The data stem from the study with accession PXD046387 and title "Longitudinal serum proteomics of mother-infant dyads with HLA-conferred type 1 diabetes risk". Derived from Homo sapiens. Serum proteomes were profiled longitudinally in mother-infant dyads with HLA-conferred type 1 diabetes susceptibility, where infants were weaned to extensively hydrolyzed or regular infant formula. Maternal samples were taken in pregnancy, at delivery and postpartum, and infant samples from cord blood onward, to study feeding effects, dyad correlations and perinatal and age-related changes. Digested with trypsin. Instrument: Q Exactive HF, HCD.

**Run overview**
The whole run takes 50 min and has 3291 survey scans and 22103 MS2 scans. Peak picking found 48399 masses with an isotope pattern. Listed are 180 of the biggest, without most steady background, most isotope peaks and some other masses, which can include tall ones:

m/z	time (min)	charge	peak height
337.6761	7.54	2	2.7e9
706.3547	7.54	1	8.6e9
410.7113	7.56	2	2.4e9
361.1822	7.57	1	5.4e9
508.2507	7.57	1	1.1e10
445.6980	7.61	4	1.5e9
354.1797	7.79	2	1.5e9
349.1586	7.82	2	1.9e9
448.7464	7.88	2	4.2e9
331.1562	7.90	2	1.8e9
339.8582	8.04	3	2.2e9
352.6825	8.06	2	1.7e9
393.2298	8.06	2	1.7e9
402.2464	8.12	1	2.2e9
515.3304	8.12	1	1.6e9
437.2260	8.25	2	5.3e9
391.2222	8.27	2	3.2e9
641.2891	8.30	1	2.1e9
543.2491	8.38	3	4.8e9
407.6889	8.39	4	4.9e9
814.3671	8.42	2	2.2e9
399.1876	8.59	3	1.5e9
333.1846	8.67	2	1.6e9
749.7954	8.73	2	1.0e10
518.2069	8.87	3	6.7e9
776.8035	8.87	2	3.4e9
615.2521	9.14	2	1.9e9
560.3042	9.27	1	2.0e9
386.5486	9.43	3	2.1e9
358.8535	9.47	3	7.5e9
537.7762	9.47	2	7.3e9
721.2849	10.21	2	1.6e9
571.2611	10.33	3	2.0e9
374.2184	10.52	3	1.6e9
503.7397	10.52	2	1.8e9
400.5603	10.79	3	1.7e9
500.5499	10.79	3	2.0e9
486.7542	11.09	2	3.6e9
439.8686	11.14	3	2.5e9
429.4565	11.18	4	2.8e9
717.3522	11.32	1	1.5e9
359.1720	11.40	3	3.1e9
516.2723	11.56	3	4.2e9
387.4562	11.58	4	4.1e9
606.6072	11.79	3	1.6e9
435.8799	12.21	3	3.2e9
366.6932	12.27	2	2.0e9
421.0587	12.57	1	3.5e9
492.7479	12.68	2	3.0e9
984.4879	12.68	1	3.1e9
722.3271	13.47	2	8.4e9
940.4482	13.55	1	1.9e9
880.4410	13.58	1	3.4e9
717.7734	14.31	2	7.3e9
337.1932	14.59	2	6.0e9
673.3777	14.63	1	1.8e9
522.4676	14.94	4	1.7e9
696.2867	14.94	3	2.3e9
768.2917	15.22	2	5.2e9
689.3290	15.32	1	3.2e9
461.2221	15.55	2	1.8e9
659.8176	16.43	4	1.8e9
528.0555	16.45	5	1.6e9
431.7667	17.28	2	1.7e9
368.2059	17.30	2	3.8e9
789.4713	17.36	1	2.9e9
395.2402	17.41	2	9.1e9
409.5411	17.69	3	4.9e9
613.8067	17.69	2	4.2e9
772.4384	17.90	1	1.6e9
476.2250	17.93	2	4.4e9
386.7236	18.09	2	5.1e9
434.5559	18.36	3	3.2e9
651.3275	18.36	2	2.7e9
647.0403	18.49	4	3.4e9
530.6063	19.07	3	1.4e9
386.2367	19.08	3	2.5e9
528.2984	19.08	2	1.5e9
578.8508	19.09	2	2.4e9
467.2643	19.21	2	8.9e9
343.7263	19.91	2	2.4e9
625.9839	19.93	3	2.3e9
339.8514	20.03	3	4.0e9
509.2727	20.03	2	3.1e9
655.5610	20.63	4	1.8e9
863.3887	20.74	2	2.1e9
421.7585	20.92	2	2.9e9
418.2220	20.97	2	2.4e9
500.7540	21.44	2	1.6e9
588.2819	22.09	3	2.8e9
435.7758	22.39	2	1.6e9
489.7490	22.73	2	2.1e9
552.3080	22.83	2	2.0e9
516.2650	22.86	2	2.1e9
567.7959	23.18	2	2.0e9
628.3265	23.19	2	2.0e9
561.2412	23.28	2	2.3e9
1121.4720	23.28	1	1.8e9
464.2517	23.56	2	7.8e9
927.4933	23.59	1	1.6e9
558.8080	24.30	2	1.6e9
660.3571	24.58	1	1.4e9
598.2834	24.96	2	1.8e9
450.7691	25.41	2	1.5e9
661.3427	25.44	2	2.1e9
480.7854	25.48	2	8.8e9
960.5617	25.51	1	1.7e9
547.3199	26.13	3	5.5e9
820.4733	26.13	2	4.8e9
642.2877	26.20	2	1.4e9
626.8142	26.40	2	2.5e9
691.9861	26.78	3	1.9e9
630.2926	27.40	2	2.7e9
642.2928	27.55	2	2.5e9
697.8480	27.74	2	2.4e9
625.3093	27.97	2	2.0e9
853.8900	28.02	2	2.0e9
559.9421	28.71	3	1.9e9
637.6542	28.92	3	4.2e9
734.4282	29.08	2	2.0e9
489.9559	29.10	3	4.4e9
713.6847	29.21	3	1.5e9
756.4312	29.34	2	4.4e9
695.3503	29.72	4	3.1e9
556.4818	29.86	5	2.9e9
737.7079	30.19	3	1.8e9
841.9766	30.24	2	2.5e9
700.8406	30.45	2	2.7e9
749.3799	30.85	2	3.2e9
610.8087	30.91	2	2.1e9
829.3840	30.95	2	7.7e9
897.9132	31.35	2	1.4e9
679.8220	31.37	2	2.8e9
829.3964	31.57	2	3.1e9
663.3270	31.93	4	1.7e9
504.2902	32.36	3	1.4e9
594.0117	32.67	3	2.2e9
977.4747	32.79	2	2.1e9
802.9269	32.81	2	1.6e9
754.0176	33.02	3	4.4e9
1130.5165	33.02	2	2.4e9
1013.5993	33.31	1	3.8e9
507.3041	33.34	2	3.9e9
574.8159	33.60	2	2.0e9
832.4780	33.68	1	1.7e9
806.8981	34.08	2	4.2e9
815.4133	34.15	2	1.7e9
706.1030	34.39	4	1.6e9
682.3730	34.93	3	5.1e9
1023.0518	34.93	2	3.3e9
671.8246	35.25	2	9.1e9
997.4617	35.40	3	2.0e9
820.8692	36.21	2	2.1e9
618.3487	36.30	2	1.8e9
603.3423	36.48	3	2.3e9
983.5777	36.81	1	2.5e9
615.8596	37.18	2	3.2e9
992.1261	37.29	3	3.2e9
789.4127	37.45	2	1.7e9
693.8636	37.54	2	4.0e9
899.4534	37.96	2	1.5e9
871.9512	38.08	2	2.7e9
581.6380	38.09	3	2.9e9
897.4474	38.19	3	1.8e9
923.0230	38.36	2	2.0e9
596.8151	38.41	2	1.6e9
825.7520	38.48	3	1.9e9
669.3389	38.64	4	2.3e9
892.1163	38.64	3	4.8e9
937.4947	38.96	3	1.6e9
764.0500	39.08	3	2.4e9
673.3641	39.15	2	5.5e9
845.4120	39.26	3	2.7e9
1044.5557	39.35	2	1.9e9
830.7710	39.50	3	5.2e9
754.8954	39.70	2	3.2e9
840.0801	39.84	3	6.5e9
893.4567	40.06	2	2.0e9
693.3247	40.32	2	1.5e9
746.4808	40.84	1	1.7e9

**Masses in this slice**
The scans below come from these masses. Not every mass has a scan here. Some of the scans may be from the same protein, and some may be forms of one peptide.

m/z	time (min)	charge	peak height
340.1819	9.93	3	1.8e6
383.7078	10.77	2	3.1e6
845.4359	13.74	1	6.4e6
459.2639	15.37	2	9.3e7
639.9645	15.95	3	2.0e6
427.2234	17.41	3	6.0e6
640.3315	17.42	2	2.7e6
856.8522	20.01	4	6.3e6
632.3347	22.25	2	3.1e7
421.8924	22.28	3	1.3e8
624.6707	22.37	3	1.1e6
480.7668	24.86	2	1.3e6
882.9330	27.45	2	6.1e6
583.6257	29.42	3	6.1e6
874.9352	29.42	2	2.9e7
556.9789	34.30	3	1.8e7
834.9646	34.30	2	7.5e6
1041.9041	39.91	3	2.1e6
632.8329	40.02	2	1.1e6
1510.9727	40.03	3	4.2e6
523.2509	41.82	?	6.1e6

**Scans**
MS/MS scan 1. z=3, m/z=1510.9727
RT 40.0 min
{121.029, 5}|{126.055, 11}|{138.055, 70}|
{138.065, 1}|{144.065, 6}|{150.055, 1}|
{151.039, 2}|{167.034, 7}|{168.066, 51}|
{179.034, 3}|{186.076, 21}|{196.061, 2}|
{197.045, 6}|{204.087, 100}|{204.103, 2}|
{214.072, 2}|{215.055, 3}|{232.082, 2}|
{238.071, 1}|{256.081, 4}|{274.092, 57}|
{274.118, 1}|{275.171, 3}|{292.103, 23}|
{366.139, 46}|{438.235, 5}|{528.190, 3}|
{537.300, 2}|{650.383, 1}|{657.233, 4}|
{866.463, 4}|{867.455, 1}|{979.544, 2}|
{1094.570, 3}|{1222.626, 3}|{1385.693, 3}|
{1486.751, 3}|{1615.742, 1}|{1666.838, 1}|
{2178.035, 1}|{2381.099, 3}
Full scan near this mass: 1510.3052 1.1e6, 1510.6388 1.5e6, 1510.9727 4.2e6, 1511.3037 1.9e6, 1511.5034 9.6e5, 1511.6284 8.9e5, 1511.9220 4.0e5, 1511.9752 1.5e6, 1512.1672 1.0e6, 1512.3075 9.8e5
Best candidate: none found

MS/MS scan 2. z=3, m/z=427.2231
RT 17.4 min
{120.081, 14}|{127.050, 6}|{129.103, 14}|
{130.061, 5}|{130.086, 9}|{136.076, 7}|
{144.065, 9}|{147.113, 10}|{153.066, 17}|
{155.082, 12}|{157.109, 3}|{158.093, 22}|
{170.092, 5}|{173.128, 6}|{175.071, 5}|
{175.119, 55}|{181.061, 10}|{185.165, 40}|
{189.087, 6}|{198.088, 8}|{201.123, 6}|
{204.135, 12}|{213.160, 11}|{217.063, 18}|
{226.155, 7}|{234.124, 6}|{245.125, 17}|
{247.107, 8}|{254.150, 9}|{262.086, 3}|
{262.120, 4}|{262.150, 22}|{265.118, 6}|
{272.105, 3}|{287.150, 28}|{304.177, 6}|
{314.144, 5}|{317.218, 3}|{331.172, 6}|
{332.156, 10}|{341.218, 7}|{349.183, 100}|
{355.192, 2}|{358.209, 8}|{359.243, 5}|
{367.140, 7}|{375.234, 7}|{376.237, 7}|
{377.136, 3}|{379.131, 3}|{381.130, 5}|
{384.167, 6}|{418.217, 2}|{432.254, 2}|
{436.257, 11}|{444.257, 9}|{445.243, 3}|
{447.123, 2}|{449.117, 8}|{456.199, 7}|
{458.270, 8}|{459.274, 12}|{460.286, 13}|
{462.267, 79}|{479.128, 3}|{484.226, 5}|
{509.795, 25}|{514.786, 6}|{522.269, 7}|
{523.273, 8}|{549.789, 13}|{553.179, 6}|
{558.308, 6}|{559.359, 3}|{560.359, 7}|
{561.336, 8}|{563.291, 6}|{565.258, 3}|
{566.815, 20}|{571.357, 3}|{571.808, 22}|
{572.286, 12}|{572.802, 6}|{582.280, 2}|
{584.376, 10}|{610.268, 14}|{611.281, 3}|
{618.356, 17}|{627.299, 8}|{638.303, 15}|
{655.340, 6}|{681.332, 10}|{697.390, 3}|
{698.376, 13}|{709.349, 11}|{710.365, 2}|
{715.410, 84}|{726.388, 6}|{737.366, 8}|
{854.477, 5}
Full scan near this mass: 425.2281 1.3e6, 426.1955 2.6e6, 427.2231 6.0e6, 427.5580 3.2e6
Best candidate: M(ox)NFRPGVLSSR
Match probability: 99%
From: Inter-alpha-trypsin inhibitor heavy chain H4 (ITIH4, Q14624)
Ions assigned: 349.183 (y3) | 715.410 (y7) | 462.267 (y4) | 175.119 (y1) | 185.165 (VL-28 internal) | 509.795 (y9^2) | 158.093 (y1-17) | 262.150 (y2) | 566.815 (y10^2) | 618.356 (y6) | 245.125 (y2-17) | 120.081 (Imm-F) | 155.082 (PG internal) | 436.257 (y8^2) | 213.160 (VL internal) | 332.156 (y3-17) | 254.150 (PGV internal) | 444.257 (y4-18) | 561.336 (y5) | 198.088 (b2-64) | 358.209 (y7^2) | 304.177 (FR internal) | 558.308 (y10-17^2) | 234.124 (NF-28 internal) | 173.128 (LS-28 internal) | 201.123 (LS internal) | 331.172 (y3-18) | 854.477 (y8-17) | 175.071 (SS internal) | 262.120 (NF internal) | 262.086 (b2) | 157.109 (y1-18) | 445.243 (y4-17) | 565.258 (b4) | 418.217 (NFR internal)

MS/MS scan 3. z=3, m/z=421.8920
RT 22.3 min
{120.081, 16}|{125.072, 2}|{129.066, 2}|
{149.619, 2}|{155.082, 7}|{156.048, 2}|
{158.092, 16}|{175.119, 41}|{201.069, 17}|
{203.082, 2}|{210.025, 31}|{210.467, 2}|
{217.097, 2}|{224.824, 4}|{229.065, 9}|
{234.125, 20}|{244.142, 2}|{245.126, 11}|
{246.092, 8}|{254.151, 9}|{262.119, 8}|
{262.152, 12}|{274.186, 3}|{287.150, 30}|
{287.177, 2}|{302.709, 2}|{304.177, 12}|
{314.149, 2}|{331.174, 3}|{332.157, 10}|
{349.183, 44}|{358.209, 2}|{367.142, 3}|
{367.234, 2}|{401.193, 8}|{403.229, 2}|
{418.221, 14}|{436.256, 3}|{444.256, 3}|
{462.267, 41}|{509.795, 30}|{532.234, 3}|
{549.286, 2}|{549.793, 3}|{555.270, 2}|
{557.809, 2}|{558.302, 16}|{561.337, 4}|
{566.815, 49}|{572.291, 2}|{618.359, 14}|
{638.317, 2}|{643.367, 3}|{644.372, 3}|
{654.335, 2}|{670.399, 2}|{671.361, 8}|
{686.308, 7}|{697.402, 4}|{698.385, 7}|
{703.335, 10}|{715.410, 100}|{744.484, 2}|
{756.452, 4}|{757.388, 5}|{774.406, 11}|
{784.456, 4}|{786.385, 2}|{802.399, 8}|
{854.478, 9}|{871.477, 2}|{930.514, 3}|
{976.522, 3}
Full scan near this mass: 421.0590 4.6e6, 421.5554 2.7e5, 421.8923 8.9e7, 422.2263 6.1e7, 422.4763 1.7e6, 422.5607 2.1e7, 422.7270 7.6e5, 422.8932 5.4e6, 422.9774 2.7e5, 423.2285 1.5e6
Compared with scan 2, the neutral mass is about 15.99 Da lighter. The peaks in common include scan 2's y4, y5, y6, y7, y7^2, y8^2, y9^2 and y10^2. Shifted by that mass: scan 2's b2 to 246.092.
Best candidate: MNFRPGVLSSR
Match probability: 99%
From: Inter-alpha-trypsin inhibitor heavy chain H4 (ITIH4, Q14624)
Ions assigned: 715.410 (y7) | 566.815 (y10^2) | 349.183 (y3) | 175.119 (y1) | 462.267 (y4) | 509.795 (y9^2) | 234.125 (NF-28 internal) | 158.092 (y1-17) | 120.081 (Imm-F) | 558.302 (y10-17^2) | 618.359 (y6) | 418.221 (NFR internal) | 304.177 (FR internal) | 262.152 (y2) | 245.126 (y2-17) | 774.406 (a7) | 332.157 (y3-17) | 703.335 (b6) | 854.478 (y8-17) | 254.151 (PGV internal) | 229.065 (b2-17) | 246.092 (b2) | 802.399 (b7) | 262.119 (NF internal) | 155.082 (PG internal) | 698.385 (y7-17) | 686.308 (b6-17) | 561.337 (y5) | 697.402 (y7-18) | 444.256 (y4-18) | 532.234 (b4-17) | 436.256 (y8^2) | 331.174 (y3-18) | 358.209 (y7^2) | 367.234 (PGVL internal) | 557.809 (y10-18^2) | 244.142 (y2-18)

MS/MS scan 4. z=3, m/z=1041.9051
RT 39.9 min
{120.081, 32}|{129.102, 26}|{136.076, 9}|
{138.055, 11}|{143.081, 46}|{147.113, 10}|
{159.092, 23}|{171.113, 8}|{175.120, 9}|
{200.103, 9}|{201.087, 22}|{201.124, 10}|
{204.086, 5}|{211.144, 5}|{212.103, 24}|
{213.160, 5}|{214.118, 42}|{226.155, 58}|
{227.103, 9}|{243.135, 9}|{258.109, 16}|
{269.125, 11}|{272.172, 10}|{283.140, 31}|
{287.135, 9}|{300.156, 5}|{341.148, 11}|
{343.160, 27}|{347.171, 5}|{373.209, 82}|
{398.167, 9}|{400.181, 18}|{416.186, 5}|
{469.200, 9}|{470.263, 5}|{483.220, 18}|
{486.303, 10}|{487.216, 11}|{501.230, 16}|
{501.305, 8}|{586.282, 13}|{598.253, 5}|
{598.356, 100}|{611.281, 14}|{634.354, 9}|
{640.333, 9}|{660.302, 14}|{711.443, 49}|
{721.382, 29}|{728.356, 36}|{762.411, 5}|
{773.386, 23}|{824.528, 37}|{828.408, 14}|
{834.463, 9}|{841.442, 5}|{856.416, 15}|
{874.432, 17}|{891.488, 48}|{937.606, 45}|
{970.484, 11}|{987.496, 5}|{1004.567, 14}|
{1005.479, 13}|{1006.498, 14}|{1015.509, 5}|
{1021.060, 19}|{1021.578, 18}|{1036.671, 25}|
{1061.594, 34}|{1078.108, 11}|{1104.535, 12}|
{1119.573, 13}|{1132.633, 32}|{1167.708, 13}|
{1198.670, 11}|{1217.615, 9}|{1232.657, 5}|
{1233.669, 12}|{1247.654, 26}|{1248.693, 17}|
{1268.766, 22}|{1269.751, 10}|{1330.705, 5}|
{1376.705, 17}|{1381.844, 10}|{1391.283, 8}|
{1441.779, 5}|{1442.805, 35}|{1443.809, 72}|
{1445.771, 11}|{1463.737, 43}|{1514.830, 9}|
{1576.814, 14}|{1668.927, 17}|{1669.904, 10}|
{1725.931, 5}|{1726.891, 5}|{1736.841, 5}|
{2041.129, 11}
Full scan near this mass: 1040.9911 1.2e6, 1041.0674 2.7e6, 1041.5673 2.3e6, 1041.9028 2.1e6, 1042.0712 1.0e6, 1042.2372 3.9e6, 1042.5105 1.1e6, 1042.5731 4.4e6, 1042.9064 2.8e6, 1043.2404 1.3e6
Best candidate: (carb)-VAEGTQVLELPFKGDDITMVLILPKPEK
Match probability: 90%
From: Antithrombin-III (SERPINC1, P01008)
Ions assigned: 598.356 (y5) | 373.209 (y3) | 226.155 (PK internal) | 711.443 (y6) | 143.081 (b1) | 937.606 (y8) | 214.118 (b2) | 824.528 (y7) | 728.356 (b7) | 120.081 (Imm-F) | 343.160 (b3) | 129.102 (y1-18) | 1036.671 (y9) | 1268.766 (y11) | 201.087 (AE internal) | 1021.060 (y18^2) | 483.220 (b5-18) | 400.181 (b4) | 1668.927 (y15) | 501.230 (b5) | 258.109 (AEG internal) | 660.302 (PFKGDD internal) | 611.281 (b6-18) | 1167.708 (y10) | 970.484 (b9) | 1198.670 (y21^2) | 269.125 (GTQ-18 internal) | 2041.129 (y18) | 486.303 (LPFK internal) | 1381.844 (y12) | 147.113 (y1) | 227.103 (PE internal) | 287.135 (GTQ internal) | 243.135 (LE internal) | 501.305 (y4) | 1391.283 (y25^2) | 211.144 (LP internal) | 213.160 (VL internal) | 841.442 (b8) | 470.263 (QVLE internal)

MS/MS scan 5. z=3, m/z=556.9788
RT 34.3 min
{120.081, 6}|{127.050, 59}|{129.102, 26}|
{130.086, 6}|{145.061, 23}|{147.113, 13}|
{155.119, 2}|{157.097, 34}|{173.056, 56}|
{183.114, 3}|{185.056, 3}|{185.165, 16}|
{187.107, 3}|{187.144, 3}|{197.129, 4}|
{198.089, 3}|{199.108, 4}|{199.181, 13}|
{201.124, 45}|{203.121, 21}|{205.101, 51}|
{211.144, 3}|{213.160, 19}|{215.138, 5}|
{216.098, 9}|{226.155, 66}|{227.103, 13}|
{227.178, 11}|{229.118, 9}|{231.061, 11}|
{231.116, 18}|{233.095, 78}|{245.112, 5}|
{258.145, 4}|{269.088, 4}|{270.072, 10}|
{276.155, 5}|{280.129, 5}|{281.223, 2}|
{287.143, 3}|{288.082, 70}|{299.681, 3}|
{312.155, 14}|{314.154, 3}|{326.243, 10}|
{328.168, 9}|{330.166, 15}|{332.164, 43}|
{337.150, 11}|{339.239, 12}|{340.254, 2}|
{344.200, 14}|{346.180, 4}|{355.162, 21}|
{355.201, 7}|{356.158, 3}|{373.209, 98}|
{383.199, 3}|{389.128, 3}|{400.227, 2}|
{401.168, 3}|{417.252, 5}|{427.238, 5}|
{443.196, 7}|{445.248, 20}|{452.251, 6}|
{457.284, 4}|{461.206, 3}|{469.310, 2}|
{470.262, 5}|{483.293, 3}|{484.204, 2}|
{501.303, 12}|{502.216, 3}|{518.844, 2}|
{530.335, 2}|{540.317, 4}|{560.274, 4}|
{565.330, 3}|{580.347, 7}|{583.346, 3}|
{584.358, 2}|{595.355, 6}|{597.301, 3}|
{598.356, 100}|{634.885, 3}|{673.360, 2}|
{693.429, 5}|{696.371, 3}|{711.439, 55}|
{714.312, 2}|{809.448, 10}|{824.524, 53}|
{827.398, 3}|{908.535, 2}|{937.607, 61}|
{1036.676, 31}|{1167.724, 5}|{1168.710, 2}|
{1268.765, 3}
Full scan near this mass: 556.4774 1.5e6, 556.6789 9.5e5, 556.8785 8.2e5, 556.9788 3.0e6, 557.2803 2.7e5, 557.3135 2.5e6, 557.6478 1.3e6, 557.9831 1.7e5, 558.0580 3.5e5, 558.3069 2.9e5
Against scan 4, this peptide measures about 1454.78 Da lighter. Shared peaks include scan 4's y4, y5, y6, y7, y8, y9, y10 and y11.
Best candidate: GDDITMVLILPKPEK
Match probability: 99%
From: Antithrombin-III (SERPINC1, P01008)
Ions assigned: 598.356 (y5) | 373.209 (y3) | 233.095 (TM internal) | 288.082 (b3) | 226.155 (PK internal) | 937.607 (y8) | 173.056 (b2) | 711.439 (y6) | 824.524 (y7) | 205.101 (TM-28 internal) | 201.124 (DI-28 internal) | 332.164 (TMV internal) | 1036.676 (y9) | 129.102 (y1-18) | 145.061 (a2) | 203.121 (MV-28 internal) | 445.248 (ITMV internal) | 213.160 (VL internal) | 231.116 (MV internal) | 185.165 (VL-28 internal) | 330.166 (DIT internal) | 312.155 (DIT-18 internal) | 344.200 (MVL internal) | 147.113 (y1) | 227.103 (PE internal) | 339.239 (LPK internal) | 501.303 (y4) | 231.061 (DD internal) | 326.243 (VLI internal) | 270.072 (b3-18) | 229.118 (DI internal) | 328.168 (ITM-18 internal) | 355.201 (y3-18) | 580.347 (y5-18) | 130.086 (y1-17) | 452.251 (PKPE internal) | 215.138 (IT internal) | 1167.724 (y10) | 693.429 (y6-18) | 276.155 (y2) | 199.108 (PE-28 internal) | 197.129 (IT-18 internal) | 346.180 (ITM internal) | 457.284 (MVLI internal) | 258.145 (y2-18) | 827.398 (b8-18) | 187.144 (IT-28 internal) | 211.144 (LP internal) | 299.681 (y5^2) | 461.206 (DITM internal) | 187.107 (y3^2) | 1268.765 (y11) | 314.154 (TMV-18 internal) | 401.168 (b4) | 483.293 (y4-18) | 502.216 (b5) | 634.885 (y11^2) | 714.312 (b7-18) | 518.844 (y9^2) | 584.358 (y10^2) | 469.310 (y8^2) | 484.204 (b5-18)

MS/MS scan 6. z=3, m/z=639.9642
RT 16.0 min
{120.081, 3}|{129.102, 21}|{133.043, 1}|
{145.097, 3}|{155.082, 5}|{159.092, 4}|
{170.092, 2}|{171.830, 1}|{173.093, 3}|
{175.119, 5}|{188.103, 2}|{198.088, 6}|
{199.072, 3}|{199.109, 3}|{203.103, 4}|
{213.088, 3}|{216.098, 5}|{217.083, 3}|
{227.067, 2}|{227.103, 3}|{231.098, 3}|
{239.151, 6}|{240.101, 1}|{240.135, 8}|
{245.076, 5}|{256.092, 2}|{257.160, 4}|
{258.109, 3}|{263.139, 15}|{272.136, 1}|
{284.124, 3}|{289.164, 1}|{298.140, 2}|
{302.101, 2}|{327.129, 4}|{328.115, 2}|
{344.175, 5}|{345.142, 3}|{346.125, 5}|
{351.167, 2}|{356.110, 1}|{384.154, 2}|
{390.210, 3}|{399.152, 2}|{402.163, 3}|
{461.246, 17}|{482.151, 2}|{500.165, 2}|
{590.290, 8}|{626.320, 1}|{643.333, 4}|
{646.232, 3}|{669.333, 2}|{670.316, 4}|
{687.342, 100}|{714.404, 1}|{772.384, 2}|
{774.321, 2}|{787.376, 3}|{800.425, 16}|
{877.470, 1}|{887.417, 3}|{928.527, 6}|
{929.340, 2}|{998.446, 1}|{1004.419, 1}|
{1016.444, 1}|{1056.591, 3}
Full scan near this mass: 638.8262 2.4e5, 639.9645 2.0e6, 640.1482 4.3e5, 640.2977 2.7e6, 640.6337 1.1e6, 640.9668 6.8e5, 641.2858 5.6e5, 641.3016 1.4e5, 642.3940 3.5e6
Best candidate: (carb)-ATEDEGSEQKIPEATNR
Match probability: 85%
From: Antithrombin-III (SERPINC1, P01008)
Ions assigned: 687.342 (y6) | 461.246 (y4) | 800.425 (y7) | 590.290 (y5) | 198.088 (b2-18) | 928.527 (y8) | 155.082 (AT-18 internal) | 175.119 (y1) | 344.175 (y6^2) | 346.125 (TED internal) | 216.098 (b2) | 245.076 (ED internal) | 327.129 (b3-18) | 257.160 (QK internal) | 670.316 (y6-17) | 203.103 (TE-28 internal) | 1056.591 (y9) | 199.109 (PE-28 internal) | 227.103 (PE internal) | 231.098 (TE internal) | 213.088 (TE-18 internal) | 217.083 (SE internal) | 258.109 (EQ internal) | 390.210 (y3) | 646.232 (b6) | 145.097 (AT-28 internal) | 787.376 (y14^2) | 173.093 (AT internal) | 402.163 (GSEQ internal) | 199.072 (SE-18 internal) | 345.142 (b3) | 328.115 (TED-18 internal) | 669.333 (y6-18) | 298.140 (PEA internal) | 302.101 (DEG internal) | 188.103 (a2) | 227.067 (ED-18 internal) | 289.164 (y2) | 272.136 (y2-17)

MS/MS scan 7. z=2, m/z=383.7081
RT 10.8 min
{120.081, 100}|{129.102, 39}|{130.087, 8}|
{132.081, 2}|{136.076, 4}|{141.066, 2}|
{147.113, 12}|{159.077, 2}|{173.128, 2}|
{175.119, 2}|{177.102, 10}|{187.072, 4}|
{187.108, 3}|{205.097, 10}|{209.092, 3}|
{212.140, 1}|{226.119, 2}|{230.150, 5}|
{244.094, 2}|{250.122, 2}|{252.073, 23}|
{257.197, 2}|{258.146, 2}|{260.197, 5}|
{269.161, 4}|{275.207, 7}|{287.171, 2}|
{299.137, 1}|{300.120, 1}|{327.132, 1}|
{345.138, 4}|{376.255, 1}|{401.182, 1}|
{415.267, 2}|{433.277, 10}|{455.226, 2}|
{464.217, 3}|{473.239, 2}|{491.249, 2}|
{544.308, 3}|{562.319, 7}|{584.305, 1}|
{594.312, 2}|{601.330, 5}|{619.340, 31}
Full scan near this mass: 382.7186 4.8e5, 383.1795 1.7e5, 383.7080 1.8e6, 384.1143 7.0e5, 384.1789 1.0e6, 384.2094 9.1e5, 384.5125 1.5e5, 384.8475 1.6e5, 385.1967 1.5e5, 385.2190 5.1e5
Best candidate: FGEKGTK
Match probability: 98%
From: E3 ubiquitin-protein ligase TRIM71 (TRIM71, Q2Q1W2)
Ions assigned: 120.081 (Imm-F) | 129.102 (y1-18) | 619.340 (y6) | 147.113 (y1) | 433.277 (y4) | 205.097 (b2) | 177.102 (a2) | 130.087 (y1-17) | 562.319 (y5) | 230.150 (y2-18) | 601.330 (y6-18) | 187.072 (GE internal) | 544.308 (y5-18) | 159.077 (GT internal) | 415.267 (y4-18) | 287.171 (y3-18) | 141.066 (GT-18 internal) | 258.146 (EK internal)

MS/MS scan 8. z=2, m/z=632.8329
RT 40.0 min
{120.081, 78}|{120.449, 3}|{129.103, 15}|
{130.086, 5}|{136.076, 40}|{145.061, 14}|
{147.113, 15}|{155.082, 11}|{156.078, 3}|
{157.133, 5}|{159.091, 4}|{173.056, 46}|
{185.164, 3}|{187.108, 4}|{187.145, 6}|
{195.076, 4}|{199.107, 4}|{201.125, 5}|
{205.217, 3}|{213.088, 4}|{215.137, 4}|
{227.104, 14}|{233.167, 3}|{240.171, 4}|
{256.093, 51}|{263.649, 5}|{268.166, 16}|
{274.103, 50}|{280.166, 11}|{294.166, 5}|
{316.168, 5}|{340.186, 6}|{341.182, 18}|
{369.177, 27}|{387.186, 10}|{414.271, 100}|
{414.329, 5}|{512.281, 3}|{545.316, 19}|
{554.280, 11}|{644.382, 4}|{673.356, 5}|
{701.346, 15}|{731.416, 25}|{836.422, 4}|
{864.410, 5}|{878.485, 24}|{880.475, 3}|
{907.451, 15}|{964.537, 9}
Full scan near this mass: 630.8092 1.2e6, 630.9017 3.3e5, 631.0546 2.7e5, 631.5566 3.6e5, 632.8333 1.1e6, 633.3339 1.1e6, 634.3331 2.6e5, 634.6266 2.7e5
Best candidate: (carb)-ETLFSVMPGLK
Match probability: 90%
From: Inter-alpha-trypsin inhibitor heavy chain H4 (ITIH4, Q14624)
Ions assigned: 414.271 (y4) | 120.081 (Imm-F) | 256.093 (b2-18) | 274.103 (b2) | 173.056 (b1) | 369.177 (b3-18) | 731.416 (y7) | 878.485 (y8) | 545.316 (y5) | 268.166 (PGL internal) | 129.103 (y1-18) | 147.113 (y1) | 145.061 (a1) | 155.082 (PG internal) | 387.186 (b3) | 187.145 (TL-28 internal) | 130.086 (y1-17) | 187.108 (SV internal) | 215.137 (TL internal) | 644.382 (y6)

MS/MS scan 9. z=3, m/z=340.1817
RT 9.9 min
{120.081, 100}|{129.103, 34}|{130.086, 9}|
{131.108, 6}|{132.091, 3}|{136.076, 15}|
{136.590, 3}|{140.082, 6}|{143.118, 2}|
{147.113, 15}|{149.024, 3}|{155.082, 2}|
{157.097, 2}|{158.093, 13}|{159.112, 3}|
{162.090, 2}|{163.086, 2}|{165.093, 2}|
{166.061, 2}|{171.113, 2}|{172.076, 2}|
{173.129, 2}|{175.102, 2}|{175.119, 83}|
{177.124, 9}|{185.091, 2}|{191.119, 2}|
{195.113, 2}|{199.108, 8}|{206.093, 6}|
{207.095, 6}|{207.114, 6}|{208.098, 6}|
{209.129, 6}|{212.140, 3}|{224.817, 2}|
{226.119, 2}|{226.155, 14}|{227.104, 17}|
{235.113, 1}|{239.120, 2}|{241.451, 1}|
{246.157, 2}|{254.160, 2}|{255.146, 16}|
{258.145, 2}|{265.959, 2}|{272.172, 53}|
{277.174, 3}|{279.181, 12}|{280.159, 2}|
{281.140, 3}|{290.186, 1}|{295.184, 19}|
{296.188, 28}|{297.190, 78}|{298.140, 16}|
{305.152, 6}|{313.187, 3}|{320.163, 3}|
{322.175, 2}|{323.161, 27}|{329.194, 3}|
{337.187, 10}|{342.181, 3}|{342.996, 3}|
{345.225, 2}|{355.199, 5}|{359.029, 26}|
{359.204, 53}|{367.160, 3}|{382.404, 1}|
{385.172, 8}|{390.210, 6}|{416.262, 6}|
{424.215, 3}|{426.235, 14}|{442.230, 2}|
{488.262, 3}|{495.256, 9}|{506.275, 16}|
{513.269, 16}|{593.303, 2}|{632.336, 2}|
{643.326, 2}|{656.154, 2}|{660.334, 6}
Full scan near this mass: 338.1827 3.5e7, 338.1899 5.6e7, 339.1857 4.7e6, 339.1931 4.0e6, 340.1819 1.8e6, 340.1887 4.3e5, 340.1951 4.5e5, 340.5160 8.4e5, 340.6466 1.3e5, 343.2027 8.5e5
Best candidate: KPEASFSPR
Match probability: 99%
From: Inter-alpha-trypsin inhibitor heavy chain H4 (ITIH4, Q14624)
Ions assigned: 120.081 (Imm-F) | 175.119 (y1) | 272.172 (y2) | 359.204 (y3) | 227.104 (PE internal) | 255.146 (y2-17) | 298.140 (PEA internal) | 513.269 (b5) | 506.275 (y4) | 426.235 (b4) | 226.155 (b2) | 158.093 (y1-17) | 337.187 (b3-18) | 495.256 (b5-18) | 385.172 (PEAS internal) | 199.108 (PE-28 internal) | 209.129 (b2-17) | 660.334 (b6) | 355.199 (b3) | 488.262 (y4-18) | 342.181 (y3-17) | 136.590 (y2^2) | 157.097 (SP-28 internal) | 593.303 (y5) | 254.160 (y2-18) | 185.091 (SP internal)

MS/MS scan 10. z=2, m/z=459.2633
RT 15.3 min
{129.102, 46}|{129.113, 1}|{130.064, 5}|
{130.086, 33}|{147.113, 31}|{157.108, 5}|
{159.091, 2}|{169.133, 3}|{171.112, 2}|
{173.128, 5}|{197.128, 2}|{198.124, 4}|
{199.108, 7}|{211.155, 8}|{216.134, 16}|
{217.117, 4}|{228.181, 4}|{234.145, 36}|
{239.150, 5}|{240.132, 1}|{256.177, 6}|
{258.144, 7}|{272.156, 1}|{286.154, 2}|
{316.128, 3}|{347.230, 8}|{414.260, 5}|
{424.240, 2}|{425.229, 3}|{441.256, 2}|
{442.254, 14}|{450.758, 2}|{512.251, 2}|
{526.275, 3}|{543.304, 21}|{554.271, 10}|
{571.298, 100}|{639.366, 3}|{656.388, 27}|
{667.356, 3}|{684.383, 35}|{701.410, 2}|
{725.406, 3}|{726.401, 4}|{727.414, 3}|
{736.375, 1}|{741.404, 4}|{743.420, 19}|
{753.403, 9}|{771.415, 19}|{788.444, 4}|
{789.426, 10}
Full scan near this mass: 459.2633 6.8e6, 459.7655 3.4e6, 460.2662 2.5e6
Best candidate: RVWELSK
Match probability: 99%
From: Antithrombin-III (SERPINC1, P01008)
Ions assigned: 571.298 (b4) | 129.102 (y1-18) | 234.145 (y2) | 684.383 (b5) | 130.086 (y1-17) | 147.113 (y1) | 656.388 (a5) | 543.304 (a4) | 771.415 (b6) | 743.420 (a6) | 216.134 (y2-18) | 442.254 (b3) | 554.271 (b4-17) | 753.403 (b6-18) | 347.230 (y3) | 256.177 (b2) | 239.150 (b2-17) | 414.260 (a3) | 228.181 (a2) | 217.117 (y2-17) | 667.356 (b5-17) | 316.128 (WE internal) | 425.229 (b3-17) | 159.091 (Imm-W) | 286.154 (b4^2) | 129.113 (a1)

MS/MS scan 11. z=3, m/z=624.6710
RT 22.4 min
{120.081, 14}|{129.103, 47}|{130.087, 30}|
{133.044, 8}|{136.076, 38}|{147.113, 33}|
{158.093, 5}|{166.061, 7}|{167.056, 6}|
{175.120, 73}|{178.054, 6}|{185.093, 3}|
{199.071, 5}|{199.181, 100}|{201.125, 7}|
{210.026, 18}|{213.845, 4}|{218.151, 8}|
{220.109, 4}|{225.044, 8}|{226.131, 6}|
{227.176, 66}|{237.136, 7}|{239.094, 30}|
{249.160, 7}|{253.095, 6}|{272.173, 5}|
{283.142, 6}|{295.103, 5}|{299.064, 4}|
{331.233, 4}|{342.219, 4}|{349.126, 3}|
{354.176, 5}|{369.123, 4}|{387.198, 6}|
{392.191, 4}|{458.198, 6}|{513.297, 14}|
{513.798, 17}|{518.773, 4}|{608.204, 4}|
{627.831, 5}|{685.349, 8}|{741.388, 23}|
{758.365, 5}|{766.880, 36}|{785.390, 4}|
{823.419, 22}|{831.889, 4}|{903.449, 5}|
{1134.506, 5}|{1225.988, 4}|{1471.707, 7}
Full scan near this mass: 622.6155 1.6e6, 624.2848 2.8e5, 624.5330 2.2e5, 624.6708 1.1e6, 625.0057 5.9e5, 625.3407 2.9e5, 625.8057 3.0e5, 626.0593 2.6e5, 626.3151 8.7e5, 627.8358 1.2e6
Best candidate: LLIYDNN(deam)KRPSGIPDR
Match probability: 65%
Also possible: LLIYDN(deam)NKRPSGIPDR (confidence 25%)
From: Immunoglobulin lambda variable 1-51 (IGLV1-51, P01701)
Ions assigned (top candidate): 199.181 (a2) | 175.120 (y1) | 227.176 (b2) | 136.076 (Imm-Y) | 766.880 (y13^2) | 741.388 (y7) | 823.419 (y14^2) | 513.798 (y9^2 13C) | 513.297 (y9^2) | 685.349 (y12^2) | 387.198 (y3) | 158.093 (y1-17) | 627.831 (y11^2) | 758.365 (y13-17^2) | 185.093 (PS internal)

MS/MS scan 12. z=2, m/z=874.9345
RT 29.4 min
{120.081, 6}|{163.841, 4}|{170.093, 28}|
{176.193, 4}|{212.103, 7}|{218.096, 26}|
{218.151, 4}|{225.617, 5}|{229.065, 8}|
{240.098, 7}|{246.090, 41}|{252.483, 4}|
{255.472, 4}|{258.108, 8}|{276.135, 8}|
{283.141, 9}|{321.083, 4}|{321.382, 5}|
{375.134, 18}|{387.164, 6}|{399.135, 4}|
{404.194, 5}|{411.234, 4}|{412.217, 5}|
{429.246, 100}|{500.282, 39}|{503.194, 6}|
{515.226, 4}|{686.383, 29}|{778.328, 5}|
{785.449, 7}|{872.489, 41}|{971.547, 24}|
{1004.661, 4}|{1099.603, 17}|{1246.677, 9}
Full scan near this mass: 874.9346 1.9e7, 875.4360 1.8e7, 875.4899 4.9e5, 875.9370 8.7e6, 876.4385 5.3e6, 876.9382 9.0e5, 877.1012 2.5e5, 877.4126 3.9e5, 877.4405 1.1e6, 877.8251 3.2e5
Best candidate: NMEQFQVSVSVAPNAK
Match probability: 99%
From: Inter-alpha-trypsin inhibitor heavy chain H4 (ITIH4, Q14624)
Ions assigned: 429.246 (y4) | 872.489 (y9) | 246.090 (b2) | 500.282 (y5) | 686.383 (y7) | 218.096 (a2) | 971.547 (y10) | 375.134 (b3) | 1099.603 (y11) | 1246.677 (y12) | 283.141 (APN internal) | 276.135 (QF internal) | 229.065 (b2-17) | 258.108 (EQ internal) | 240.098 (EQ-18 internal) | 785.449 (y8) | 212.103 (PN internal) | 120.081 (Imm-F) | 503.194 (b4) | 412.217 (y4-17) | 404.194 (QFQ internal) | 778.328 (b6) | 411.234 (y4-18) | 218.151 (y2)

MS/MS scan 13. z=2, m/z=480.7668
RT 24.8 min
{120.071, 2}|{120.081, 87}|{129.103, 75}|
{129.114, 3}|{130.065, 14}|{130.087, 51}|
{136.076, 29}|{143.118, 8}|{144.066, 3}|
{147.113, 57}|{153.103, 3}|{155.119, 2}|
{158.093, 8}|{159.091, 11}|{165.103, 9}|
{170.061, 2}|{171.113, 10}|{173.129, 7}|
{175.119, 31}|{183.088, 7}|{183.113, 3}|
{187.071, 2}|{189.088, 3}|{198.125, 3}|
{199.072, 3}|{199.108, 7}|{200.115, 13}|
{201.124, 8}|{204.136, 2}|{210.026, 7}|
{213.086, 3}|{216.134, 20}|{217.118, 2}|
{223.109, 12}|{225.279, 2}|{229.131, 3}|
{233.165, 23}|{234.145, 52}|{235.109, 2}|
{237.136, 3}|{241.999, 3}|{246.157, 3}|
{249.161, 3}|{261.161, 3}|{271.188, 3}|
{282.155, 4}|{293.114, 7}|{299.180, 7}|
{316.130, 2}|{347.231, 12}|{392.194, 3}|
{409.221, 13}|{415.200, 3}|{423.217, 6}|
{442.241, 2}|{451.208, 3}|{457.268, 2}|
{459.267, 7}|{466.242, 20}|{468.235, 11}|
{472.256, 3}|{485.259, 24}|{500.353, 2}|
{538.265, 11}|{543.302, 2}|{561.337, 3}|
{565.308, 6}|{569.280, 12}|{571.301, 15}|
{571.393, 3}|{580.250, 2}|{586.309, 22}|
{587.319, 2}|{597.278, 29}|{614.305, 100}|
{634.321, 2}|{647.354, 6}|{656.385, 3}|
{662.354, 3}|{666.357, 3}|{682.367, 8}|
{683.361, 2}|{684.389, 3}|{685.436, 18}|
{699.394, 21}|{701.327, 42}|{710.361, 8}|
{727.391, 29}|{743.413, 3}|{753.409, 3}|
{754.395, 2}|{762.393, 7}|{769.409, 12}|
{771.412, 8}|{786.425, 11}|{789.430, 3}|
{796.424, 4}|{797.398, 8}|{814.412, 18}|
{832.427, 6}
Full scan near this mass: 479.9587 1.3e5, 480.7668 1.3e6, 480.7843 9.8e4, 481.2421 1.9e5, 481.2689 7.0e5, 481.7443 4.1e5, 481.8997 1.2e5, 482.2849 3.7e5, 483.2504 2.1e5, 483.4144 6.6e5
Compared with scan 10, the neutral mass is about 43.01 Da heavier. Shared peaks include that scan's y1, y2 and y3. Moved by the same mass: scan 10's b2 to 299.180, b3 to 485.259, b4 to 614.305, b5 to 727.391, b6 to 814.412.
Best candidate: (carb)-RVWELSK
Match probability: 90%
From: Antithrombin-III (SERPINC1, P01008)
Ions assigned: 614.305 (b4) | 129.103 (y1-18) | 147.113 (y1) | 234.145 (y2) | 130.087 (y1-17) | 597.278 (b4-17) | 727.391 (b5) | 485.259 (b3) | 586.309 (a4) | 699.394 (a5) | 216.134 (y2-18) | 814.412 (b6) | 200.115 (b1) | 347.231 (y3) | 786.425 (a6) | 468.235 (b3-17) | 159.091 (Imm-W) | 710.361 (b5-17) | 201.124 (LS internal) | 797.398 (b6-17) | 299.180 (b2) | 173.129 (LS-28 internal) | 796.424 (b6-18) | 282.155 (b2-17) | 183.113 (LS-18 internal) | 472.256 (precursor-17^2) | 662.354 (y5) | 415.200 (VWE internal) | 743.413 (y6-18) | 129.114 (Imm-R) | 271.188 (a2) | 316.130 (WE internal) | 217.118 (y2-17) | 457.268 (a3)

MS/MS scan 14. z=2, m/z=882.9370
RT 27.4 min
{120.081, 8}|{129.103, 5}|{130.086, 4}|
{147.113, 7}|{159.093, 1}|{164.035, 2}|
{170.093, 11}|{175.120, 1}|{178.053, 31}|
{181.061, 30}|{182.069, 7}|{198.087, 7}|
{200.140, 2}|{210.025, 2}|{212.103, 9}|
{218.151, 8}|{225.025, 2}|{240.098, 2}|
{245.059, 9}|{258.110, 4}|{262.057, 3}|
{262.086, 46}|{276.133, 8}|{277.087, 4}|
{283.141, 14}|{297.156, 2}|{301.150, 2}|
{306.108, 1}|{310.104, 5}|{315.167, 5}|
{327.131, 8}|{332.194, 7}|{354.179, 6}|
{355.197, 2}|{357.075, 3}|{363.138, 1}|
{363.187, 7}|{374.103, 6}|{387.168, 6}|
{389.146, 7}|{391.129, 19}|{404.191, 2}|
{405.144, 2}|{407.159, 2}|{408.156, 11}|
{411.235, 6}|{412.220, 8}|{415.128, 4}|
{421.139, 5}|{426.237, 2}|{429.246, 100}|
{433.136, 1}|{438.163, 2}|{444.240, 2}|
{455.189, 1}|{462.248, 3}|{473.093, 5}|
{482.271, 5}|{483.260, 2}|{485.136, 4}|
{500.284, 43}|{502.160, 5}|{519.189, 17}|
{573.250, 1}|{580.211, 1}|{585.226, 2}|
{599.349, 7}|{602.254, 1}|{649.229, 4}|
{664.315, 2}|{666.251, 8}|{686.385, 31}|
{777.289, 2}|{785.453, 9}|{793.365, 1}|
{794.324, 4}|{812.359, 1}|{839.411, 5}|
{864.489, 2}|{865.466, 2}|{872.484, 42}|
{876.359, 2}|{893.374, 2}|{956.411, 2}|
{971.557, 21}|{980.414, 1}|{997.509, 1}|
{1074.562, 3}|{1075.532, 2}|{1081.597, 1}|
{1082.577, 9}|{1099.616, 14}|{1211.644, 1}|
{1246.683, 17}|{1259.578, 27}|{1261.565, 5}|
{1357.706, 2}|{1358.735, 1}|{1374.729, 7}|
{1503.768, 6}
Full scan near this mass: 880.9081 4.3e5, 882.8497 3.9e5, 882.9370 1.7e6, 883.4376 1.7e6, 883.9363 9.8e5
Compared with scan 12, this peptide measures about 16.01 Da heavier. The peaks in common include scan 12's y4, y5, y7, y8, y9, y10, y11 and y12. Shifted by that mass: that scan's b3 to 391.129, b4 to 519.189, b6 to 794.324.
Best candidate: NM(ox)EQFQVSVSVAPNAK
Match probability: 99%
From: Inter-alpha-trypsin inhibitor heavy chain H4 (ITIH4, Q14624)
Ions assigned: 429.246 (y4) | 262.086 (b2) | 500.284 (y5) | 872.484 (y9) | 686.385 (y7) | 971.557 (y10) | 391.129 (b3) | 1246.683 (y12) | 519.189 (b4) | 283.141 (APN internal) | 1099.616 (y11) | 212.103 (PN internal) | 785.453 (y8) | 245.059 (b2-17) | 1082.577 (y11-17) | 327.131 (b3-64) | 412.220 (y4-17) | 276.133 (QF internal) | 120.081 (Imm-F) | 666.251 (b5) | 218.151 (y2) | 198.087 (b2-64) | 1374.729 (y13) | 332.194 (y3) | 147.113 (y1) | 599.349 (y6) | 1503.768 (y14) | 354.179 (APNA internal) | 374.103 (b3-17) | 411.235 (y4-18) | 129.103 (y1-18) | 502.160 (b4-17) | 315.167 (y3-17) | 794.324 (b6) | 277.087 (M(ox)E internal) | 649.229 (b5-17) | 258.110 (EQ internal) | 130.086 (y1-17) | 483.260 (y5-17) | 405.144 (M(ox)EQ internal) | 1357.706 (y13-17) | 355.197 (SVAP internal) | 777.289 (b6-17) | 240.098 (EQ-18 internal) | 876.359 (b7-17) | 404.191 (QFQ internal) | 893.374 (b7) | 200.140 (y2-18) | 980.414 (b8) | 455.189 (b4-64) | 602.254 (b5-64) | 363.138 (a3) | 1081.597 (y11-18)

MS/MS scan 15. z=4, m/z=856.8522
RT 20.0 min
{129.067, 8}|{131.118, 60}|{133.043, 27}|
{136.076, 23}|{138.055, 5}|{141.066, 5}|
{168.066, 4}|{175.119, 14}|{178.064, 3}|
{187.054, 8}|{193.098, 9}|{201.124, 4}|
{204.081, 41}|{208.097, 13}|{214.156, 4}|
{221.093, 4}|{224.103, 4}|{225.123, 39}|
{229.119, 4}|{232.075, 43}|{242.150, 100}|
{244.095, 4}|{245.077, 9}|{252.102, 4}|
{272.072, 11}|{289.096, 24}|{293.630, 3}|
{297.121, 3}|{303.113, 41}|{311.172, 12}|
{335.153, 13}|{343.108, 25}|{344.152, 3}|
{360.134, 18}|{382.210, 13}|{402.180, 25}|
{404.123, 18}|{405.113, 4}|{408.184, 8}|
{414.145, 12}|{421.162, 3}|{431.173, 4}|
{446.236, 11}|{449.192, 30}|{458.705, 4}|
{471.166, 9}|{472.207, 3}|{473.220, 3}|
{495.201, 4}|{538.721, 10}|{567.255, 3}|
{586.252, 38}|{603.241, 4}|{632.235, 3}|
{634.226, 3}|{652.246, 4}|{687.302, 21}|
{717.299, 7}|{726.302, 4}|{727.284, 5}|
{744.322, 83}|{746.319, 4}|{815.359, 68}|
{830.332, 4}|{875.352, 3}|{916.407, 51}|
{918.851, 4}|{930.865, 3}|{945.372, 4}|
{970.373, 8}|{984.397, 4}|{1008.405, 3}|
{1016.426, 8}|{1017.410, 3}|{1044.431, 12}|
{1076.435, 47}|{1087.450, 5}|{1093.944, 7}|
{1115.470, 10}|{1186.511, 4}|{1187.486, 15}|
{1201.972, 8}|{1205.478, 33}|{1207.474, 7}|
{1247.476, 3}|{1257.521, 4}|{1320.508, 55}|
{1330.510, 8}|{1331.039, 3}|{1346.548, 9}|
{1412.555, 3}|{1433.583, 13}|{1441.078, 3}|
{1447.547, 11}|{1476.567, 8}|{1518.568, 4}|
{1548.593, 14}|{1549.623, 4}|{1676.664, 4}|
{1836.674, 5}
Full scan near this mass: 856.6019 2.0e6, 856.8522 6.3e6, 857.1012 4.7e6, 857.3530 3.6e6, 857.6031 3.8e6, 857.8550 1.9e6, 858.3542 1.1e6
Best candidate: IQC(cam)AAGYEQSEHNVC(cam)QDIDEC(cam)TAGTHNC(cam)R via the M+1 peak
Match probability: 90%
From: EGF-containing fibulin-like extracellular matrix protein 1 (EFEMP1, Q12805)
Ions assigned: 242.150 (b2) | 744.322 (y6) | 815.359 (y7) | 1320.508 (y11) | 916.407 (y8) | 1076.435 (y9) | 232.075 (C(cam)A internal) | 204.081 (C(cam)A-28 internal) | 303.113 (C(cam)AA internal) | 225.123 (b2-17) | 586.252 (y4) | 1205.478 (y10) | 449.192 (y3) | 133.043 (Imm-C(cam)) | 402.180 (b3) | 289.096 (QC(cam) internal) | 136.076 (Imm-Y) | 687.302 (y5) | 360.134 (QC(cam)A internal) | 404.123 (C(cam)QD internal) | 175.119 (y1) | 1433.583 (y12) | 335.153 (y2) | 538.721 (y9^2) | 193.098 (GY-28 internal) | 245.077 (DE internal) | 129.067 (AG internal) | 408.184 (y7^2) | 1201.972 (y20^2) | 1093.944 (y18^2) | 717.299 (y12^2) | 727.284 (y6-17) | 918.851 (y15^2) | 214.156 (a2) | 746.319 (b7-18) | 229.119 (DI internal) | 984.397 (y25^3) | 652.246 (y11-17^2) | 244.095 (QD internal) | 221.093 (GY internal) | 1676.664 (y14) | 201.124 (DI-28 internal) | 726.302 (y6-18) | 830.332 (y14-17^2) | 603.241 (y10^2) | 431.173 (QC(cam)AA internal) | 458.705 (y8^2) | 293.630 (y4^2) | 344.152 (y5^2) | 473.220 (b4) | 472.207 (QDID internal)

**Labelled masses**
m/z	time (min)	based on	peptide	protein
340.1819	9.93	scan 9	KPEASFSPR	ITIH4
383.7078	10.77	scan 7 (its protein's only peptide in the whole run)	FGEKGTK	TRIM71 (rests on one peptide)
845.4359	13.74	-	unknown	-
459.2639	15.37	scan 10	RVWELSK	SERPINC1
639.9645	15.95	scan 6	(carb)-ATEDEGSEQKIPEATNR	SERPINC1
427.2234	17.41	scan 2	M(ox)NFRPGVLSSR	ITIH4
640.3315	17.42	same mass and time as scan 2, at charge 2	M(ox)NFRPGVLSSR	ITIH4
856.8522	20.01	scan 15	IQC(cam)AAGYEQSEHNVC(cam)QDIDEC(cam)TAGTHNC(cam)R via the M+1 peak	EFEMP1
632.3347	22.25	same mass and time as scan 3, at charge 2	MNFRPGVLSSR	ITIH4
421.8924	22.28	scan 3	MNFRPGVLSSR	ITIH4
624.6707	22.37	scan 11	LLIYDNN(deam)KRPSGIPDR (site uncertain)	IGLV1-51
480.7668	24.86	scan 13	(carb)-RVWELSK	SERPINC1
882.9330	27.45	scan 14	NM(ox)EQFQVSVSVAPNAK	ITIH4
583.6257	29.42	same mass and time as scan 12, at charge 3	NMEQFQVSVSVAPNAK	ITIH4
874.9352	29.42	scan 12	NMEQFQVSVSVAPNAK	ITIH4
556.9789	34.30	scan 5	GDDITMVLILPKPEK	SERPINC1
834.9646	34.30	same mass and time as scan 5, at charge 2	GDDITMVLILPKPEK	SERPINC1
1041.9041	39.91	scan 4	(carb)-VAEGTQVLELPFKGDDITMVLILPKPEK	SERPINC1
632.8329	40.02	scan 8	(carb)-ETLFSVMPGLK	ITIH4
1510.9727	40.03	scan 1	unknown	-
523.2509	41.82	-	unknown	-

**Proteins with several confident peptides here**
- Scans 2, 3, 8, 9, 12 and 14: 4 peptides of Inter-alpha-trypsin inhibitor heavy chain H4 (ITIH4, Q14624). These scans cover residues 124-139, 636-644, 658-668 and 816-826 of its 930 residues.
- Scans 4, 5, 6, 10 and 13: 4 peptides of Antithrombin-III (SERPINC1, P01008). These scans cover residues 62-85 and 295-322 of its 464 residues.